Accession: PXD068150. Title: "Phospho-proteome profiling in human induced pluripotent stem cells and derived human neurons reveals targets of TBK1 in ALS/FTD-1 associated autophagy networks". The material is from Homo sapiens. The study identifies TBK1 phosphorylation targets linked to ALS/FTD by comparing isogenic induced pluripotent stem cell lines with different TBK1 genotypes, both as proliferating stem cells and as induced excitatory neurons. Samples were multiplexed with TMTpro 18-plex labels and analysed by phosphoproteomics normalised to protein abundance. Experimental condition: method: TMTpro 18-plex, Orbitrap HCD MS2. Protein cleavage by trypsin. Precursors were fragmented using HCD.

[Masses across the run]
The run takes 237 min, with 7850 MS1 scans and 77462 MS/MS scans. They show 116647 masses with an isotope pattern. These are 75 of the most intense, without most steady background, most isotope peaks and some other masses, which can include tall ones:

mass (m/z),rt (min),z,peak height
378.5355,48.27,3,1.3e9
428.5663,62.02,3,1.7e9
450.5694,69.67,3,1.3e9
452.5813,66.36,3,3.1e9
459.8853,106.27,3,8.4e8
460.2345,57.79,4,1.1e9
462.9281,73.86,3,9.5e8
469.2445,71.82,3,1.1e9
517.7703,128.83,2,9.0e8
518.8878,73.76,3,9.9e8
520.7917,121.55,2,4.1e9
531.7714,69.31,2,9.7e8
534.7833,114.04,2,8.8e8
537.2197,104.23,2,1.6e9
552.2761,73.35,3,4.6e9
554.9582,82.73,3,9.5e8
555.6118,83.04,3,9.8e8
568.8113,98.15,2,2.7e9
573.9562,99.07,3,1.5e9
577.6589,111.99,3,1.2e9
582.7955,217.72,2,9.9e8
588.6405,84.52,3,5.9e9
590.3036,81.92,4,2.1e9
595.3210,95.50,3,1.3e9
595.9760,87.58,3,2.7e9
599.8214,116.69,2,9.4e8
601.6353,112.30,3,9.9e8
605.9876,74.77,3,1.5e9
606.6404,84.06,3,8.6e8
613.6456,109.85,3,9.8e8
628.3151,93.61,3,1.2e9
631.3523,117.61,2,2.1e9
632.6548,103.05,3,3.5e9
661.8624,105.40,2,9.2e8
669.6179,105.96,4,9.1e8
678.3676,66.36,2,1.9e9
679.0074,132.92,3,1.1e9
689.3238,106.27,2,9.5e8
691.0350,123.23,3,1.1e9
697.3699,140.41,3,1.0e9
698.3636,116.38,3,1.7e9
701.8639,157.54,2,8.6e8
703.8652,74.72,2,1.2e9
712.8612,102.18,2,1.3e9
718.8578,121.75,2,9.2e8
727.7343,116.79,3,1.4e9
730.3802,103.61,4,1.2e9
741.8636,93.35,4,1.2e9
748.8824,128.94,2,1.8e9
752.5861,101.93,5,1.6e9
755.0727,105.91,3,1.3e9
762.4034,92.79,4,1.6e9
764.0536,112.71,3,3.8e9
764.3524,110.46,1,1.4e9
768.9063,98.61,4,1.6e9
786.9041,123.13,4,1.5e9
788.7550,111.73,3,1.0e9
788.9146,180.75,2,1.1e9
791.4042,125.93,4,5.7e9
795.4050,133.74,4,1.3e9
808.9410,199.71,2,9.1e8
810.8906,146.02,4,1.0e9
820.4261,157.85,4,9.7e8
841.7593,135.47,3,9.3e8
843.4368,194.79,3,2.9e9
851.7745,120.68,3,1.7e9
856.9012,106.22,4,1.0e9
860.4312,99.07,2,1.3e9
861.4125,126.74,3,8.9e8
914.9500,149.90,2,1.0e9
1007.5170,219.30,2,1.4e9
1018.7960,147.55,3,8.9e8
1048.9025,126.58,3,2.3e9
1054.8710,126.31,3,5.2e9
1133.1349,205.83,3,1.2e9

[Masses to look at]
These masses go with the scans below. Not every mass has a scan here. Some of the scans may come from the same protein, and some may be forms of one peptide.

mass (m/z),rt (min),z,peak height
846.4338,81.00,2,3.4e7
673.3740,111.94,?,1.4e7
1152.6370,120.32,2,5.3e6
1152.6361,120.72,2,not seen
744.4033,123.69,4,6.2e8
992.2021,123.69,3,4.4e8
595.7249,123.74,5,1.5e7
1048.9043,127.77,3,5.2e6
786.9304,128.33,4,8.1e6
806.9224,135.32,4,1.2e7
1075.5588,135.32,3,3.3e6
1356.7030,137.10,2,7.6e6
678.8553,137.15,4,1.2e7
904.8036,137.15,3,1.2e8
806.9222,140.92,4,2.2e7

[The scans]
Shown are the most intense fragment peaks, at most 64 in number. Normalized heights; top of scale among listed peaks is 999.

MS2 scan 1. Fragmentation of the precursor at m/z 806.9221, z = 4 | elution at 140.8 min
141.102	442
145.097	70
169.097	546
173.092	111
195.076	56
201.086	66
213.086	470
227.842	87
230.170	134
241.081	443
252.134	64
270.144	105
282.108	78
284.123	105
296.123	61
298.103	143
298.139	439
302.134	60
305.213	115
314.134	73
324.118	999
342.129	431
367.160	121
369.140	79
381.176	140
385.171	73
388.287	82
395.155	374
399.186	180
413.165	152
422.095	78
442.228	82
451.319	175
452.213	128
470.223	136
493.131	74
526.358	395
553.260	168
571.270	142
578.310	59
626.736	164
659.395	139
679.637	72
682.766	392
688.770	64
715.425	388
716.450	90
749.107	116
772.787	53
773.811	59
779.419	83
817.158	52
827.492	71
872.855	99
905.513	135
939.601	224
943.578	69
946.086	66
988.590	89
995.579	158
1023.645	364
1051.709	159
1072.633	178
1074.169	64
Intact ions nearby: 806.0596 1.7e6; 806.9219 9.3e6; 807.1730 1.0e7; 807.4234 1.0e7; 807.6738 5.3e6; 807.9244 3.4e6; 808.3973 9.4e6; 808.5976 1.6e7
Ion assignments: 241.081 b2-98; 298.139 internal PAE; 342.129 b3-98; 526.358 y4^2; 715.425 y11^3; 1023.645 y11-98^2; 939.601 y9-98^2; 399.186 internal ETAP; 1072.633 y11^2; 451.319 y1; 1051.709 y4; 413.165 b4-98; 571.270 internal PAETAT; 659.395 y9^3; 470.223 internal PAETA; 905.513 y17^3; 749.107 y12^3; 305.213 intact tag; 270.144 internal TAP; 284.123 internal ETA-18; 988.590 y9^2; 422.095 b3-18; 493.131 b4-18; 252.134 internal TAP-18; 1074.169 y12-98^2; 302.134 internal ETA; 772.787 y13^3
Putative peptide: [+42.0106]-S[+79.9663]ETAPAETATPAPVEK[+304.2071]S[+79.9663]PAK[+304.2071]K[+304.2071]
Estimated probability: 85%
Next best: another sequence or form 15%
Source protein: Histone H1.5 (H1-5, P16401)

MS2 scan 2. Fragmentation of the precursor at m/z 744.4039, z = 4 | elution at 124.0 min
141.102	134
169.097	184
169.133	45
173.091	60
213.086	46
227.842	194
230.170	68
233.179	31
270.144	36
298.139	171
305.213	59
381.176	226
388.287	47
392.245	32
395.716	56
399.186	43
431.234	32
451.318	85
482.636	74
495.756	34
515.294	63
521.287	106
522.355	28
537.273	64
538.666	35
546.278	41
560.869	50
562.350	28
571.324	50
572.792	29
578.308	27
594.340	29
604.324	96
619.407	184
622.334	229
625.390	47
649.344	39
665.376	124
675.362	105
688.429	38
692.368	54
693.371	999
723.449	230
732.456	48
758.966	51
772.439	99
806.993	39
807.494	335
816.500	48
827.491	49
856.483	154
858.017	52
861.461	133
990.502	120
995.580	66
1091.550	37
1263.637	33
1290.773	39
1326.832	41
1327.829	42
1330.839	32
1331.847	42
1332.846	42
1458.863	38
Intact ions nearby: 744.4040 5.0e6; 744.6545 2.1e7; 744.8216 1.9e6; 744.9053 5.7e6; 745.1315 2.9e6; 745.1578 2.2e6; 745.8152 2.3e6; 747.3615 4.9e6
Ion assignments: 693.371 b4; 807.494 y10-98^2; 723.449 y8-98^2; 622.334 b3; 169.097 internal AP; 619.407 y3; 298.139 internal PAE; 856.483 y10^2; 141.102 internal AP-28; 861.461 b6; 665.376 y6-18^2; 990.502 b7; 521.287 b2; 675.362 b4-18; 772.439 y8^2; 604.324 b3-18; 451.318 y1; 515.294 y8^3; 173.091 internal TA; 305.213 intact tag; 858.017 y11-98^2; 758.966 y9-98^2; 571.324 y10^3; 560.869 y5-98^2; 625.390 y6-98^2; 399.186 internal ETAP; 688.429 y4-98; 1091.550 b8; 270.144 internal TAP; 1263.637 b10; 392.245 b1; 594.340 a3; 522.355 y2; 562.350 internal EK[+304.2071]
Putative peptide: [+304.2071]-SETAPAETATPAPVEK[+304.2071]S[+79.9663]PAK[+304.2071]
Estimated probability: 99%
Next best: nothing close
Source protein: Histone H1.5 (H1-5, P16401)

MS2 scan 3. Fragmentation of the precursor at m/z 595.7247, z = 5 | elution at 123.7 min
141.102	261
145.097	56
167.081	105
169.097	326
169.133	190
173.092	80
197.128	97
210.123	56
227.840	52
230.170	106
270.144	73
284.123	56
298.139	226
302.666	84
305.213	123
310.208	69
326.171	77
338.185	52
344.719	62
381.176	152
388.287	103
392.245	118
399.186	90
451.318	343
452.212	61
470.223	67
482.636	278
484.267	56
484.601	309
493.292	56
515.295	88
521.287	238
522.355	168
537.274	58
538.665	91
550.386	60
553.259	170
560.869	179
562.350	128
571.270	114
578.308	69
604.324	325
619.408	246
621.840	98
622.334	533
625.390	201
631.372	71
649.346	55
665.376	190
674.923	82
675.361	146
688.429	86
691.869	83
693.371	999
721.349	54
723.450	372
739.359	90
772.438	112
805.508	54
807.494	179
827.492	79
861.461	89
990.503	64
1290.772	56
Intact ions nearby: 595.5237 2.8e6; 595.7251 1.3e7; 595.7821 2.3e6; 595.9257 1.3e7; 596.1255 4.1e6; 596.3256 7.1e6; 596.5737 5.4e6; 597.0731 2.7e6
The same neutral mass as scan 2, at another charge and at about the same time. Recurring here: scan 2's b4, b6, b7, y1, y2, y3, y8^2 and y8^3.
Ion assignments: 693.371 b4; 622.334 b3; 723.450 y8-98^2; 451.318 y1; 169.097 internal AP; 604.324 b3-18; 141.102 internal AP-28; 619.408 y3; 521.287 b2; 298.139 internal PAE; 625.390 y6-98^2; 169.133 internal PV-28; 665.376 y6-18^2; 560.869 y5-98^2; 807.494 y10-98^2; 522.355 y2; 675.361 b4-18; 562.350 internal EK[+304.2071]; 305.213 intact tag; 392.245 b1; 571.270 internal PAETAT; 772.438 y8^2; 197.128 internal PV; 399.186 internal ETAP; 861.461 b6; 515.295 y8^3; 688.429 y4-98; 674.923 y7-98^2; 173.092 internal TA; 326.171 internal PVE; 270.144 internal TAP; 310.208 y3^2; 470.223 internal PAETA; 990.503 b7; 344.719 y4-98^2; 493.292 a2; 145.097 internal TA-28
Putative peptide: [+304.2071]-SETAPAETATPAPVEK[+304.2071]S[+79.9663]PAK[+304.2071]
Estimated probability: 99%
Next best: nothing close
Source protein: Histone H1.5 (H1-5, P16401)

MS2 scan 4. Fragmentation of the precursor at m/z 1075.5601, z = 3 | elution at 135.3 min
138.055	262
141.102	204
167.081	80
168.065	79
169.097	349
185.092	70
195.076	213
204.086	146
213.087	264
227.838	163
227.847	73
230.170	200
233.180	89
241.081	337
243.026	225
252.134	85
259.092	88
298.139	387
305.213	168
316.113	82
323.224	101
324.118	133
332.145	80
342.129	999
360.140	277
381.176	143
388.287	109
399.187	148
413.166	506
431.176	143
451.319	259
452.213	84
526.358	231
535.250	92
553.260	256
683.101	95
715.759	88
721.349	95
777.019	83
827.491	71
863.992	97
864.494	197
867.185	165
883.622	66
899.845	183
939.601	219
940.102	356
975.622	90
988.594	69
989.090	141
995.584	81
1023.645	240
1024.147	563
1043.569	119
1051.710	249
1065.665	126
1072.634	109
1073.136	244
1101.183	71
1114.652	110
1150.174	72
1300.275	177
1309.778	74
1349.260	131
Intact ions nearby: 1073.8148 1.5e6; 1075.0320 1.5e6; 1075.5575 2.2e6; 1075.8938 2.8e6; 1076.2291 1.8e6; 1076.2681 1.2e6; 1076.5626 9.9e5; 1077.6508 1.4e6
Same neutral mass as scan 1, at another charge, but 6 min earlier. A modification may sit on another residue here, which would move the fragments between the two sites. The peaks in common include that scan's y1, y4, y4^2, y9^2 and y11^2.
Ion assignments: 342.129 b3-18; 1024.147 y11-98^2+i; 413.166 b4-18; 298.139 internal PAE; 940.102 y9-98^2+i; 241.081 b2-18; 360.140 b3; 451.319 y1; 1051.710 y4; 1073.136 y11^2+i; 1023.645 y11-98^2; 526.358 y4^2; 939.601 y9-98^2; 305.213 intact tag; 399.187 internal ETAP; 431.176 b4; 989.090 y9^2+i; 1072.634 y11^2; 259.092 b2; 777.019 y6-98^2; 332.145 a3; 988.594 y9^2; 883.622 y2
Putative peptide: [+42.0106]-SETAPAETAT[+79.9663]PAPVEK[+304.2071]S[+79.9663]PAK[+304.2071]K[+304.2071]
Estimated probability: 75%
Next best: [+42.0106]-SETAPAET[+79.9663]ATPAPVEK[+304.2071]S[+79.9663]PAK[+304.2071]K[+304.2071] 10%
Same sequence; the site is what is uncertain.
Source protein: Histone H1.5 (H1-5, P16401)

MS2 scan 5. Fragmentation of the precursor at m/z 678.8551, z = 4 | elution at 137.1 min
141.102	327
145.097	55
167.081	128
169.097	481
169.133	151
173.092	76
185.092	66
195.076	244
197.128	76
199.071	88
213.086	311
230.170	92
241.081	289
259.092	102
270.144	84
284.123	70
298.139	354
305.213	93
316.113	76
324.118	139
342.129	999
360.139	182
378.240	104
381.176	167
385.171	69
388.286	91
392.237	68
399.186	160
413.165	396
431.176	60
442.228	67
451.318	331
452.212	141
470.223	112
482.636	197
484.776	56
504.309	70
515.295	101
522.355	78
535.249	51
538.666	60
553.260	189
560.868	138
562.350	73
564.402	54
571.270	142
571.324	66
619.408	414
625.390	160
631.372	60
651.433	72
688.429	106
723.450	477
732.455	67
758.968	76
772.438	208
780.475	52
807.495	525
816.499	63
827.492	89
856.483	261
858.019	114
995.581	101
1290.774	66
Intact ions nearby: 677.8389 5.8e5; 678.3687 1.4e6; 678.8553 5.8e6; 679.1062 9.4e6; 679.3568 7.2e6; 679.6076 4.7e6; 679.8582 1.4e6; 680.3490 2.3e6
Relative to scan 2, the neutral mass is about 262.20 Da lighter. Shared peaks include that scan's y1, y2, y3, y8^2, y8^3, y10^2 and y10^3. Shifted by that mass: that scan's b2 to 259.092, b3 to 360.139, b4 to 431.176.
Ion assignments: 342.129 b3-18; 807.495 y10-98^2; 169.097 internal AP; 723.450 y8-98^2; 619.408 y3; 413.165 b4-18; 298.139 internal PAE; 451.318 y1; 141.102 internal AP-28; 241.081 b2-18; 856.483 y10^2; 772.438 y8^2; 360.139 b3; 399.186 internal ETAP; 625.390 y6-98^2; 169.133 internal PV-28; 571.270 internal PAETAT; 560.868 y5-98^2; 858.019 y11-98^2; 470.223 internal PAETA; 688.429 y4-98; 259.092 b2; 515.295 y8^3; 305.213 intact tag; 270.144 internal TAP; 522.355 y2; 758.968 y9-98^2; 173.092 internal TA; 197.128 internal PV; 562.350 internal EK[+304.2071]; 571.324 y10^3; 431.176 b4; 145.097 internal TA-28
Putative peptide: [+42.0106]-SETAPAETATPAPVEK[+304.2071]S[+79.9663]PAK[+304.2071]
Estimated probability: 99%
Next best: nothing close
Source protein: Histone H1.5 (H1-5, P16401)

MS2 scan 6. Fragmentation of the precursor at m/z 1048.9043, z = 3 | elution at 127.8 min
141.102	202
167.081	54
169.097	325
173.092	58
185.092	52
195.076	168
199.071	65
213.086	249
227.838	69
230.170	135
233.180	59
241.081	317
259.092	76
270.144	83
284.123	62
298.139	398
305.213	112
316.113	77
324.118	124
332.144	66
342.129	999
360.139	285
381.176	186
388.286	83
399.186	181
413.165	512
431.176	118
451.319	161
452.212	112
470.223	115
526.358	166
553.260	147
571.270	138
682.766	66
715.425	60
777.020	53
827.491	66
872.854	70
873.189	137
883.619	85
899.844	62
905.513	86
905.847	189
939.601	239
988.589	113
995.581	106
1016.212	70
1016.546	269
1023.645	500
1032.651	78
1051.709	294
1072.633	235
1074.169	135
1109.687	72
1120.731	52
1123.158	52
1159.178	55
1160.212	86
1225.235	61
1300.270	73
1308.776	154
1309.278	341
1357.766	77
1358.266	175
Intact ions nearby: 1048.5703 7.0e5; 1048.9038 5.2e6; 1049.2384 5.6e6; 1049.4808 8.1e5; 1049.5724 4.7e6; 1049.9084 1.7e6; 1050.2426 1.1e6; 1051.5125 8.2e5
Against scan 1, this peptide measures about 79.97 Da lighter. Shared peaks include that scan's y1, y4, y4^2, y9^2 and y11^2.
Ion assignments: 342.129 b3-18; 413.165 b4-18; 1023.645 y11-98^2; 298.139 internal PAE; 1309.278 y17-98^2+i; 169.097 internal AP; 241.081 b2-18; 1051.709 y4; 360.139 b3; 939.601 y9-98^2; 1072.633 y11^2; 141.102 internal AP-28; 399.186 internal ETAP; 1358.266 y17^2+i; 526.358 y4^2; 451.319 y1; 1308.776 y17-98^2; 571.270 internal PAETAT; 1074.169 y12-98^2; 431.176 b4; 470.223 internal PAETA; 988.589 y9^2; 305.213 intact tag; 1160.212 y14-98^2; 883.619 y2; 270.144 internal TAP; 1357.766 y17^2; 259.092 b2; 1109.687 y13-98^2; 332.144 a3; 173.092 internal TA; 777.020 y6-98^2; 1120.731 y5-98; 1123.158 y12^2
Putative peptide: [+42.0106]-SETAPAETATPAPVEK[+304.2071]S[+79.9663]PAK[+304.2071]K[+304.2071]
Estimated probability: 99%
Next best: nothing close
Source protein: Histone H1.5 (H1-5, P16401)

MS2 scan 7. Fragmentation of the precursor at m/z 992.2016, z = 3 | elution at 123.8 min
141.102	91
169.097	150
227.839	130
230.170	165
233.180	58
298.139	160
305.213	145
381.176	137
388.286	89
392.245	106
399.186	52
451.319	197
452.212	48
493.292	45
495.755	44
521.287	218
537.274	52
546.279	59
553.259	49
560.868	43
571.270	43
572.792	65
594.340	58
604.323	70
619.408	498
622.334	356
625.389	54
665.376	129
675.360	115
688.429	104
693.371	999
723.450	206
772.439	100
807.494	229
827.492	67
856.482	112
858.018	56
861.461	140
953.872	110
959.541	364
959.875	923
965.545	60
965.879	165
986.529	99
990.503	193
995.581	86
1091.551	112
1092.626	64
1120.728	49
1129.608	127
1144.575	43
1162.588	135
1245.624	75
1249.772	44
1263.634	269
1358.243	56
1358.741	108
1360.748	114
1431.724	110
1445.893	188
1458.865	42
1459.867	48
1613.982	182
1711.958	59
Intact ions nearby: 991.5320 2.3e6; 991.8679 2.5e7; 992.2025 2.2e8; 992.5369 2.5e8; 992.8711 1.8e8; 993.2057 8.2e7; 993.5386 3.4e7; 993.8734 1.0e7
The same neutral mass as scan 2, at another charge and at about the same time. The peaks in common include scan 2's b6, b7, b8, b10, y1, y3, y8^2 and y10^2.
Ion assignments: 693.371 b4; 959.875 precursor-98^3+i; 619.408 y3; 959.541 precursor-98^3; 622.334 b3; 1263.634 b10; 807.494 y10-98^2; 521.287 b2; 723.450 y8-98^2; 451.319 y1; 990.503 b7; 1445.893 y8-98; 1613.982 y10-98; 298.139 internal PAE; 169.097 internal AP; 305.213 intact tag; 861.461 b6; 1162.588 b9; 665.376 y6-18^2; 1129.608 b17-98^2; 675.360 b4-18; 856.482 y10^2; 1091.551 b8; 1431.724 b12; 392.245 b1; 688.429 y4-98; 772.439 y8^2; 986.529 precursor-17^3; 141.102 internal AP-28; 1245.624 b10-18; 604.323 b3-18; 1092.626 y16-98^2; 1711.958 y10; 594.340 a3; 858.018 y11-98^2; 625.389 y6-98^2; 399.186 internal ETAP; 1120.728 y5-98; 493.292 a2; 1249.772 y6-98; 560.868 y5-98^2; 1144.575 b9-18; 571.270 internal PAETAT
Putative peptide: [+304.2071]-SETAPAETATPAPVEK[+304.2071]S[+79.9663]PAK[+304.2071]
Estimated probability: 99%
Next best: nothing close
Source protein: Histone H1.5 (H1-5, P16401)

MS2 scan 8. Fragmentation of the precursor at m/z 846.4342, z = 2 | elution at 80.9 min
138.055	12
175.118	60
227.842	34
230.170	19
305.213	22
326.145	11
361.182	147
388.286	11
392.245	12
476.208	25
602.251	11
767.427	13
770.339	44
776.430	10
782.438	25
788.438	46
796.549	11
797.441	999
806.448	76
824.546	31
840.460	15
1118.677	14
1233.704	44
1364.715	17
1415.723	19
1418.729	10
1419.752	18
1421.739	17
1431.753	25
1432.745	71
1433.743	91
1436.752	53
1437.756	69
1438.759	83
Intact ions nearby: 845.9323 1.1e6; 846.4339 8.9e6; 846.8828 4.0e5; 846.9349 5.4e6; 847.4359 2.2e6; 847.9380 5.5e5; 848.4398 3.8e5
Ion assignments: 797.441 precursor-98^2; 361.182 y3; 175.118 y1; 770.339 y8-98; 1233.704 b7-98; 824.546 b2; 476.208 y4; 305.213 intact tag; 1118.677 b6-98; 392.245 b1; 796.549 a2; 602.251 y6-98
Putative peptide: [+304.2071]-SK[+304.2071]PAGS[+79.9663]DGER
Estimated probability: 99%
Next best: nothing close
Source protein: Heterogeneous nuclear ribonucleoprotein U-like protein 2 (HNRNPUL2, Q1KMD3)

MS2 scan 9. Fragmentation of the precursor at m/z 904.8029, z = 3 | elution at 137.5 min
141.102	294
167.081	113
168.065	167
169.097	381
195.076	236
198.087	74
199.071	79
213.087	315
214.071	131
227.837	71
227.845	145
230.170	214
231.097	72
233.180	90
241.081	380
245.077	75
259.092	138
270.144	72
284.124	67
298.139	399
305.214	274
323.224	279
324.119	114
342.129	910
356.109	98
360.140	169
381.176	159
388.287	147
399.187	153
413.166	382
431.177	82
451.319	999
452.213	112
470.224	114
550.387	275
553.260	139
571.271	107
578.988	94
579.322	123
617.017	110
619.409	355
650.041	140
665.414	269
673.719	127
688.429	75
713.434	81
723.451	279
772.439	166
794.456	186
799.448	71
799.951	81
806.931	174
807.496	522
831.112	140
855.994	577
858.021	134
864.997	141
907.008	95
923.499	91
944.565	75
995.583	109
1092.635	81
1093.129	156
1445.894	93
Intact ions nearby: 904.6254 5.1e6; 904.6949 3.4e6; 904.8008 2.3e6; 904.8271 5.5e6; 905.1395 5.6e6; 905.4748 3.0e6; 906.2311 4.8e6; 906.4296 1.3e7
Same neutral mass as scan 5, in a different charge state and at about the same time. Recurring here: scan 5's b2, b3, b4, y1, y3 and y8^2.
Ion assignments: 451.319 y1; 342.129 b3-18; 807.496 y10-98^2; 298.139 internal PAE; 413.166 b4-18; 241.081 b2-18; 619.409 y3; 723.451 y8-98^2; 305.214 intact tag; 360.140 b3; 772.439 y8^2; 1093.129 y16-98^2+i; 399.187 internal ETAP; 259.092 b2; 858.021 y11-98^2; 470.224 internal PAETA; 571.271 internal PAETAT; 907.008 y11^2; 1445.894 y8-98; 431.177 b4; 799.951 y9-17^2+i; 1092.635 y16-98^2; 688.429 y4-98; 231.097 a2; 270.144 internal TAP; 799.448 y9-17^2
Putative peptide: [+42.0106]-SETAPAETATPAPVEK[+304.2071]S[+79.9663]PAK[+304.2071]
Estimated probability: 90%
Next best: nothing close
Source protein: Histone H1.5 (H1-5, P16401)

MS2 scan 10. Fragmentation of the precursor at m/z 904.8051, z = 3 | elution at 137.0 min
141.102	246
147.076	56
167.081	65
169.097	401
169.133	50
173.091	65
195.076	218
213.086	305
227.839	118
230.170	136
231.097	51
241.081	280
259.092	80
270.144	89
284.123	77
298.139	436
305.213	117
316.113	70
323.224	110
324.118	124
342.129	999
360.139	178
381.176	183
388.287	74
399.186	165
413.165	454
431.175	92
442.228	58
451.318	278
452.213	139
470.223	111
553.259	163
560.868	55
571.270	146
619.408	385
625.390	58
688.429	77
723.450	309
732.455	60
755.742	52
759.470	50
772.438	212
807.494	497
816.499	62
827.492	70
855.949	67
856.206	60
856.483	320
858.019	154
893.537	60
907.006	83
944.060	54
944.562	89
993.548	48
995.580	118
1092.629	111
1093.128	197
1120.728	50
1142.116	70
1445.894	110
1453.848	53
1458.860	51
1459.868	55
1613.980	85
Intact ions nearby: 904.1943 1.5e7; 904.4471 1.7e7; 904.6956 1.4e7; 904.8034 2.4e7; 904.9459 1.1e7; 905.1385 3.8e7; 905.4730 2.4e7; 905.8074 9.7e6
Same neutral mass as scan 5, at another charge and at about the same time. Recurring here: scan 5's b2, b3, b4, y1, y3, y8^2 and y10^2.
Ion assignments: 342.129 b3-18; 807.494 y10-98^2; 413.165 b4-18; 298.139 internal PAE; 169.097 internal AP; 619.408 y3; 856.483 y10^2; 723.450 y8-98^2; 241.081 b2-18; 451.318 y1; 141.102 internal AP-28; 772.438 y8^2; 1093.128 y16-98^2+i; 360.139 b3; 399.186 internal ETAP; 858.019 y11-98^2; 571.270 internal PAETAT; 305.213 intact tag; 1092.629 y16-98^2; 470.223 internal PAETA; 1445.894 y8-98; 431.175 b4; 270.144 internal TAP; 944.562 y13-98^2+i; 1613.980 y10-98; 907.006 y11^2; 259.092 b2; 688.429 y4-98; 173.091 internal TA; 893.537 y12-98^2; 625.390 y6-98^2; 560.868 y5-98^2; 944.060 y13-98^2; 231.097 a2; 1120.728 y5-98
Putative peptide: [+42.0106]-SETAPAETATPAPVEK[+304.2071]S[+79.9663]PAK[+304.2071]
Estimated probability: 99%
Next best: nothing close
Source protein: Histone H1.5 (H1-5, P16401)

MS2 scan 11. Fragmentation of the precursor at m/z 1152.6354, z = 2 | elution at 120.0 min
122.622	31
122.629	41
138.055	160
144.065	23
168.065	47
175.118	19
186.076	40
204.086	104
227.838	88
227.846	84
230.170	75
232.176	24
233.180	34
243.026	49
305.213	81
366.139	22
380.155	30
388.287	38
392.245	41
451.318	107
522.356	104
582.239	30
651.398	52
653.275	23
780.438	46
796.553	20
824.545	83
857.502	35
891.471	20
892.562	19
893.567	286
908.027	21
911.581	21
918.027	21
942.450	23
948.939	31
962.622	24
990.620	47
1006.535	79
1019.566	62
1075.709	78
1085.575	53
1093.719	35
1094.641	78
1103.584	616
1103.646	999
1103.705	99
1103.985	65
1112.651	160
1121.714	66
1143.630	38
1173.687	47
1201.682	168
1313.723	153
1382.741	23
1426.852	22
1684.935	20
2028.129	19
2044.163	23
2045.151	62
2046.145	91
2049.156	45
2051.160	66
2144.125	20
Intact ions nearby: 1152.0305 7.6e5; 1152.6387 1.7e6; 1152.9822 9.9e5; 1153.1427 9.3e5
Ion assignments: 1103.646 precursor-98^2; 1103.584 y7; 893.567 b3-98; 1201.682 b5; 1313.723 y9; 451.318 y1; 522.356 y2; 1103.705 b5-98; 824.545 b2; 305.213 intact tag; 1006.535 y6; 1085.575 y7-18; 651.398 y3; 990.620 b4-98; 1173.687 a5; 780.438 y4; 392.245 b1; 1143.630 precursor-18^2; 582.239 internal PPEEE; 1382.741 y10-98; 653.275 internal PPEEEA; 1426.852 b8-98; 908.027 y11-98^2; 796.553 a2; 891.471 y5-18; 1684.935 b10-98
Putative peptide: [+304.2071]-SK[+304.2071]S[+79.9663]PLPPEEEAK[+304.2071]
Estimated probability: 99%
Next best: nothing close
Source protein: Heterogeneous nuclear ribonucleoprotein U-like protein 2 (HNRNPUL2, Q1KMD3)

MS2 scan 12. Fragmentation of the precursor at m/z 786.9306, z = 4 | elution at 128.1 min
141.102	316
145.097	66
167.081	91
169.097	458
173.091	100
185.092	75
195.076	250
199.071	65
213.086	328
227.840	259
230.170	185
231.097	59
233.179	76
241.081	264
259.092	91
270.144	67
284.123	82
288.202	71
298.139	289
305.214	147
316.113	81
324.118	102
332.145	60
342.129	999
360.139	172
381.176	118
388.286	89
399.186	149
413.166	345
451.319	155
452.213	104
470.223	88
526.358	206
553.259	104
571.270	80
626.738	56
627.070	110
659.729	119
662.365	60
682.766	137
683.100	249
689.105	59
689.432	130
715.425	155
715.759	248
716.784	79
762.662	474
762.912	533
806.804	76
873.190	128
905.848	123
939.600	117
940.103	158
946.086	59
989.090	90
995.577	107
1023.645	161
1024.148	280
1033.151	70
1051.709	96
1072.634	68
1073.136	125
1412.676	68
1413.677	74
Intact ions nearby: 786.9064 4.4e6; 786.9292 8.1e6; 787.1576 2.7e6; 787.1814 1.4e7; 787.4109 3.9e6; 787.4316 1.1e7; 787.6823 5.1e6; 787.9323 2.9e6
The same neutral mass as scan 6, in a different charge state and at about the same time. Shared peaks include scan 6's b2, b3, y1, y4, y4^2 and y11^2.
Ion assignments: 342.129 b3-18; 413.166 b4-18; 298.139 internal PAE; 1024.148 y11-98^2+i; 241.081 b2-18; 715.759 y11^3+i; 526.358 y4^2; 360.139 b3; 1023.645 y11-98^2; 940.103 y9-98^2+i; 451.319 y1; 715.425 y11^3; 399.186 internal ETAP; 305.214 intact tag; 1073.136 y11^2+i; 939.600 y9-98^2; 1051.709 y4; 259.092 b2; 470.223 internal PAETA; 571.270 internal PAETAT; 1072.634 y11^2; 270.144 internal TAP; 332.145 a3; 231.097 a2
Putative peptide: [+42.0106]-SETAPAETATPAPVEK[+304.2071]S[+79.9663]PAK[+304.2071]K[+304.2071]
Estimated probability: 90%
Next best: nothing close
Source protein: Histone H1.5 (H1-5, P16401)

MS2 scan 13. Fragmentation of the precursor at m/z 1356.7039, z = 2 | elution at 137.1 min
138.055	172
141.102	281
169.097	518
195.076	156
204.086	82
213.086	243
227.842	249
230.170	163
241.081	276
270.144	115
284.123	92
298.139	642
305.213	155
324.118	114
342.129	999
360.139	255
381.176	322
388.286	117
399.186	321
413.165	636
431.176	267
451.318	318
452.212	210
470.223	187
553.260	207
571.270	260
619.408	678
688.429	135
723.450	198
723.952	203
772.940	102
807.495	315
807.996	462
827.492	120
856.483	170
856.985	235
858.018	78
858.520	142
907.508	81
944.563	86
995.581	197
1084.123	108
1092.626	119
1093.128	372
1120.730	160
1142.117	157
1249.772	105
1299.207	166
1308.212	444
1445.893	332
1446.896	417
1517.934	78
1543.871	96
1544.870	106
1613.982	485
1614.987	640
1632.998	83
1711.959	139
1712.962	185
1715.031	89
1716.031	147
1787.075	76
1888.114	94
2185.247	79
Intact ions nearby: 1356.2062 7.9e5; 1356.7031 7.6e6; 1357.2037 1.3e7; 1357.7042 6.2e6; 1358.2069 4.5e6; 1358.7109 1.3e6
Same neutral mass as scan 10, in a different charge state and at about the same time. The peaks in common include scan 10's b3, b4, y1, y3 and y10^2.
Ion assignments: 342.129 b3-18; 619.408 y3; 298.139 internal PAE; 1614.987 y10-98+i; 413.165 b4-18; 1613.982 y10-98; 807.996 y10-98^2+i; 1446.896 y8-98+i; 1445.893 y8-98; 399.186 internal ETAP; 451.318 y1; 807.495 y10-98^2; 241.081 b2-18; 431.176 b4; 571.270 internal PAETAT; 360.139 b3; 856.985 y10^2+i; 470.223 internal PAETA; 1712.962 y10+i; 856.483 y10^2; 1120.730 y5-98; 305.213 intact tag; 1716.031 y11-98+i; 858.520 y11-98^2+i; 1711.959 y10; 688.429 y4-98; 1092.626 y16-98^2; 270.144 internal TAP; 1544.870 y8+i; 1249.772 y6-98; 1543.871 y8; 1715.031 y11-98; 858.018 y11-98^2
Putative peptide: [+42.0106]-SETAPAETATPAPVEK[+304.2071]S[+79.9663]PAK[+304.2071]
Estimated probability: 99%
Next best: nothing close
Source protein: Histone H1.5 (H1-5, P16401)

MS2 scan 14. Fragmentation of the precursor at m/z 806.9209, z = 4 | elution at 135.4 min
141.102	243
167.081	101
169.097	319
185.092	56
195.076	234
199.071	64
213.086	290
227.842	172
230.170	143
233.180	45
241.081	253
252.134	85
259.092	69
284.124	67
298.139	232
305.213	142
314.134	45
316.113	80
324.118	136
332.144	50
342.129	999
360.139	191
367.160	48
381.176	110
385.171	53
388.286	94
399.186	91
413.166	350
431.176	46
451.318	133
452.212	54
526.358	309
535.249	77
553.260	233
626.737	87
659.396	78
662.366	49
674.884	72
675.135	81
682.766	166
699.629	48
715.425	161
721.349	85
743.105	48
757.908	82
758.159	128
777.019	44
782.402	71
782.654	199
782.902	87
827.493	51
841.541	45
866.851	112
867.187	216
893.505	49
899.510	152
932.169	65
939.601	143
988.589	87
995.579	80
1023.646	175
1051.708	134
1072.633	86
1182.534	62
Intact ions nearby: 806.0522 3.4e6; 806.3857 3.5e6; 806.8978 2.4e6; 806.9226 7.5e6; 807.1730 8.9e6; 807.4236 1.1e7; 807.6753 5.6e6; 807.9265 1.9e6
Same precursor as scan 1, but 5 min earlier. A modification may sit on another residue here, which would move the fragments between the two sites. The peaks in common include that scan's y1, y4, y4^2, y9^2, y9^3, y11^2 and y11^3.
Ion assignments: 342.129 b3-18; 413.166 b4-18; 526.358 y4^2; 241.081 b2-18; 298.139 internal PAE; 360.139 b3; 1023.646 y11-98^2; 715.425 y11^3; 939.601 y9-98^2; 305.213 intact tag; 1051.708 y4; 451.318 y1; 399.186 internal ETAP; 988.589 y9^2; 1072.633 y11^2; 659.396 y9^3; 259.092 b2; 932.169 y17^3; 332.144 a3; 431.176 b4; 841.541 y7-98^2; 777.019 y6-98^2
Putative peptide: [+42.0106]-SETAPAETAT[+79.9663]PAPVEK[+304.2071]S[+79.9663]PAK[+304.2071]K[+304.2071]
Estimated probability: 70%
Next best: [+42.0106]-SETAPAET[+79.9663]ATPAPVEK[+304.2071]S[+79.9663]PAK[+304.2071]K[+304.2071] 20%
Same sequence; the site is what is uncertain.
Source protein: Histone H1.5 (H1-5, P16401)

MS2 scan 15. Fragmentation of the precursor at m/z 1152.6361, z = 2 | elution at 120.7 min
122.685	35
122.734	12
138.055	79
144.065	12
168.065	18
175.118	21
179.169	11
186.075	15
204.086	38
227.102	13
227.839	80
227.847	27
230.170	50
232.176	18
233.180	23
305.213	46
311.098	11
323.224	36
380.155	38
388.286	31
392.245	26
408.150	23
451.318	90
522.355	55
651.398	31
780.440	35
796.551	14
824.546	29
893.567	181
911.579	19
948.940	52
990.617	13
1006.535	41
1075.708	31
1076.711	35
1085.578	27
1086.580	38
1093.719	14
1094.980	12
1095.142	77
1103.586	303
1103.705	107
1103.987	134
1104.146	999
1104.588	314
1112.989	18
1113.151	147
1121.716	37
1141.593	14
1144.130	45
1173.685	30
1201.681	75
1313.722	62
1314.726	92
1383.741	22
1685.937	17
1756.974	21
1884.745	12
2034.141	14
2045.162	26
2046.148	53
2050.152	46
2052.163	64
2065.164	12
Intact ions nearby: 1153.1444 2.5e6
Same precursor as scan 11. Shared peaks include scan 11's b5, y1, y2, y3, y4, y6, y7 and y9.
Ion assignments: 1103.586 y7; 893.567 b3-98; 1103.705 b5-98; 1314.726 y9+i; 451.318 y1; 1201.681 b5; 1313.722 y9; 522.355 y2; 305.213 intact tag; 1144.130 precursor-17^2; 1006.535 y6; 780.440 y4; 651.398 y3; 1173.685 a5; 824.546 b2; 1085.578 y7-18; 392.245 b1; 796.551 a2; 990.617 b4-98
Putative peptide: [+304.2071]-SK[+304.2071]S[+79.9663]PLPPEEEAK[+304.2071]
Estimated probability: 99%
Next best: nothing close
Source protein: Heterogeneous nuclear ribonucleoprotein U-like protein 2 (HNRNPUL2, Q1KMD3)

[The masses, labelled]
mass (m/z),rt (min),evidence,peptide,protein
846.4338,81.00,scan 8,[+304.2071]-SK[+304.2071]PAGS[+79.9663]DGER,HNRNPUL2
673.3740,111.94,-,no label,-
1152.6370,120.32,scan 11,[+304.2071]-SK[+304.2071]S[+79.9663]PLPPEEEAK[+304.2071],HNRNPUL2
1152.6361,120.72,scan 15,[+304.2071]-SK[+304.2071]S[+79.9663]PLPPEEEAK[+304.2071],HNRNPUL2
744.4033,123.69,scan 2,[+304.2071]-SETAPAETATPAPVEK[+304.2071]S[+79.9663]PAK[+304.2071],H1-5
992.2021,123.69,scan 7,[+304.2071]-SETAPAETATPAPVEK[+304.2071]S[+79.9663]PAK[+304.2071],H1-5
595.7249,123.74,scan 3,[+304.2071]-SETAPAETATPAPVEK[+304.2071]S[+79.9663]PAK[+304.2071],H1-5
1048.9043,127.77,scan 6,[+42.0106]-SETAPAETATPAPVEK[+304.2071]S[+79.9663]PAK[+304.2071]K[+304.2071],H1-5
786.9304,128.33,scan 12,[+42.0106]-SETAPAETATPAPVEK[+304.2071]S[+79.9663]PAK[+304.2071]K[+304.2071],H1-5
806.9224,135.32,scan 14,[+42.0106]-SETAPAETAT[+79.9663]PAPVEK[+304.2071]S[+79.9663]PAK[+304.2071]K[+304.2071] (site uncertain),H1-5
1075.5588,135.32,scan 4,[+42.0106]-SETAPAETAT[+79.9663]PAPVEK[+304.2071]S[+79.9663]PAK[+304.2071]K[+304.2071] (site uncertain),H1-5
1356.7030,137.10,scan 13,[+42.0106]-SETAPAETATPAPVEK[+304.2071]S[+79.9663]PAK[+304.2071],H1-5
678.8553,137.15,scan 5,[+42.0106]-SETAPAETATPAPVEK[+304.2071]S[+79.9663]PAK[+304.2071],H1-5
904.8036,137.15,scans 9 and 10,[+42.0106]-SETAPAETATPAPVEK[+304.2071]S[+79.9663]PAK[+304.2071],H1-5
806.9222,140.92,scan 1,[+42.0106]-S[+79.9663]ETAPAETATPAPVEK[+304.2071]S[+79.9663]PAK[+304.2071]K[+304.2071],H1-5

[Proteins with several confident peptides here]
- Scans 1, 2, 3, 4, 5, 6, 7, 9, 10, 12, 13 and 14: 2 peptides of Histone H1.5 (H1-5, P16401). These scans cover residues 2-22 of its 226 residues.
- Scans 8, 11 and 15: 2 peptides of Heterogeneous nuclear ribonucleoprotein U-like protein 2 (HNRNPUL2, Q1KMD3). These scans cover residues 188-197 and 226-237 of its 747 residues.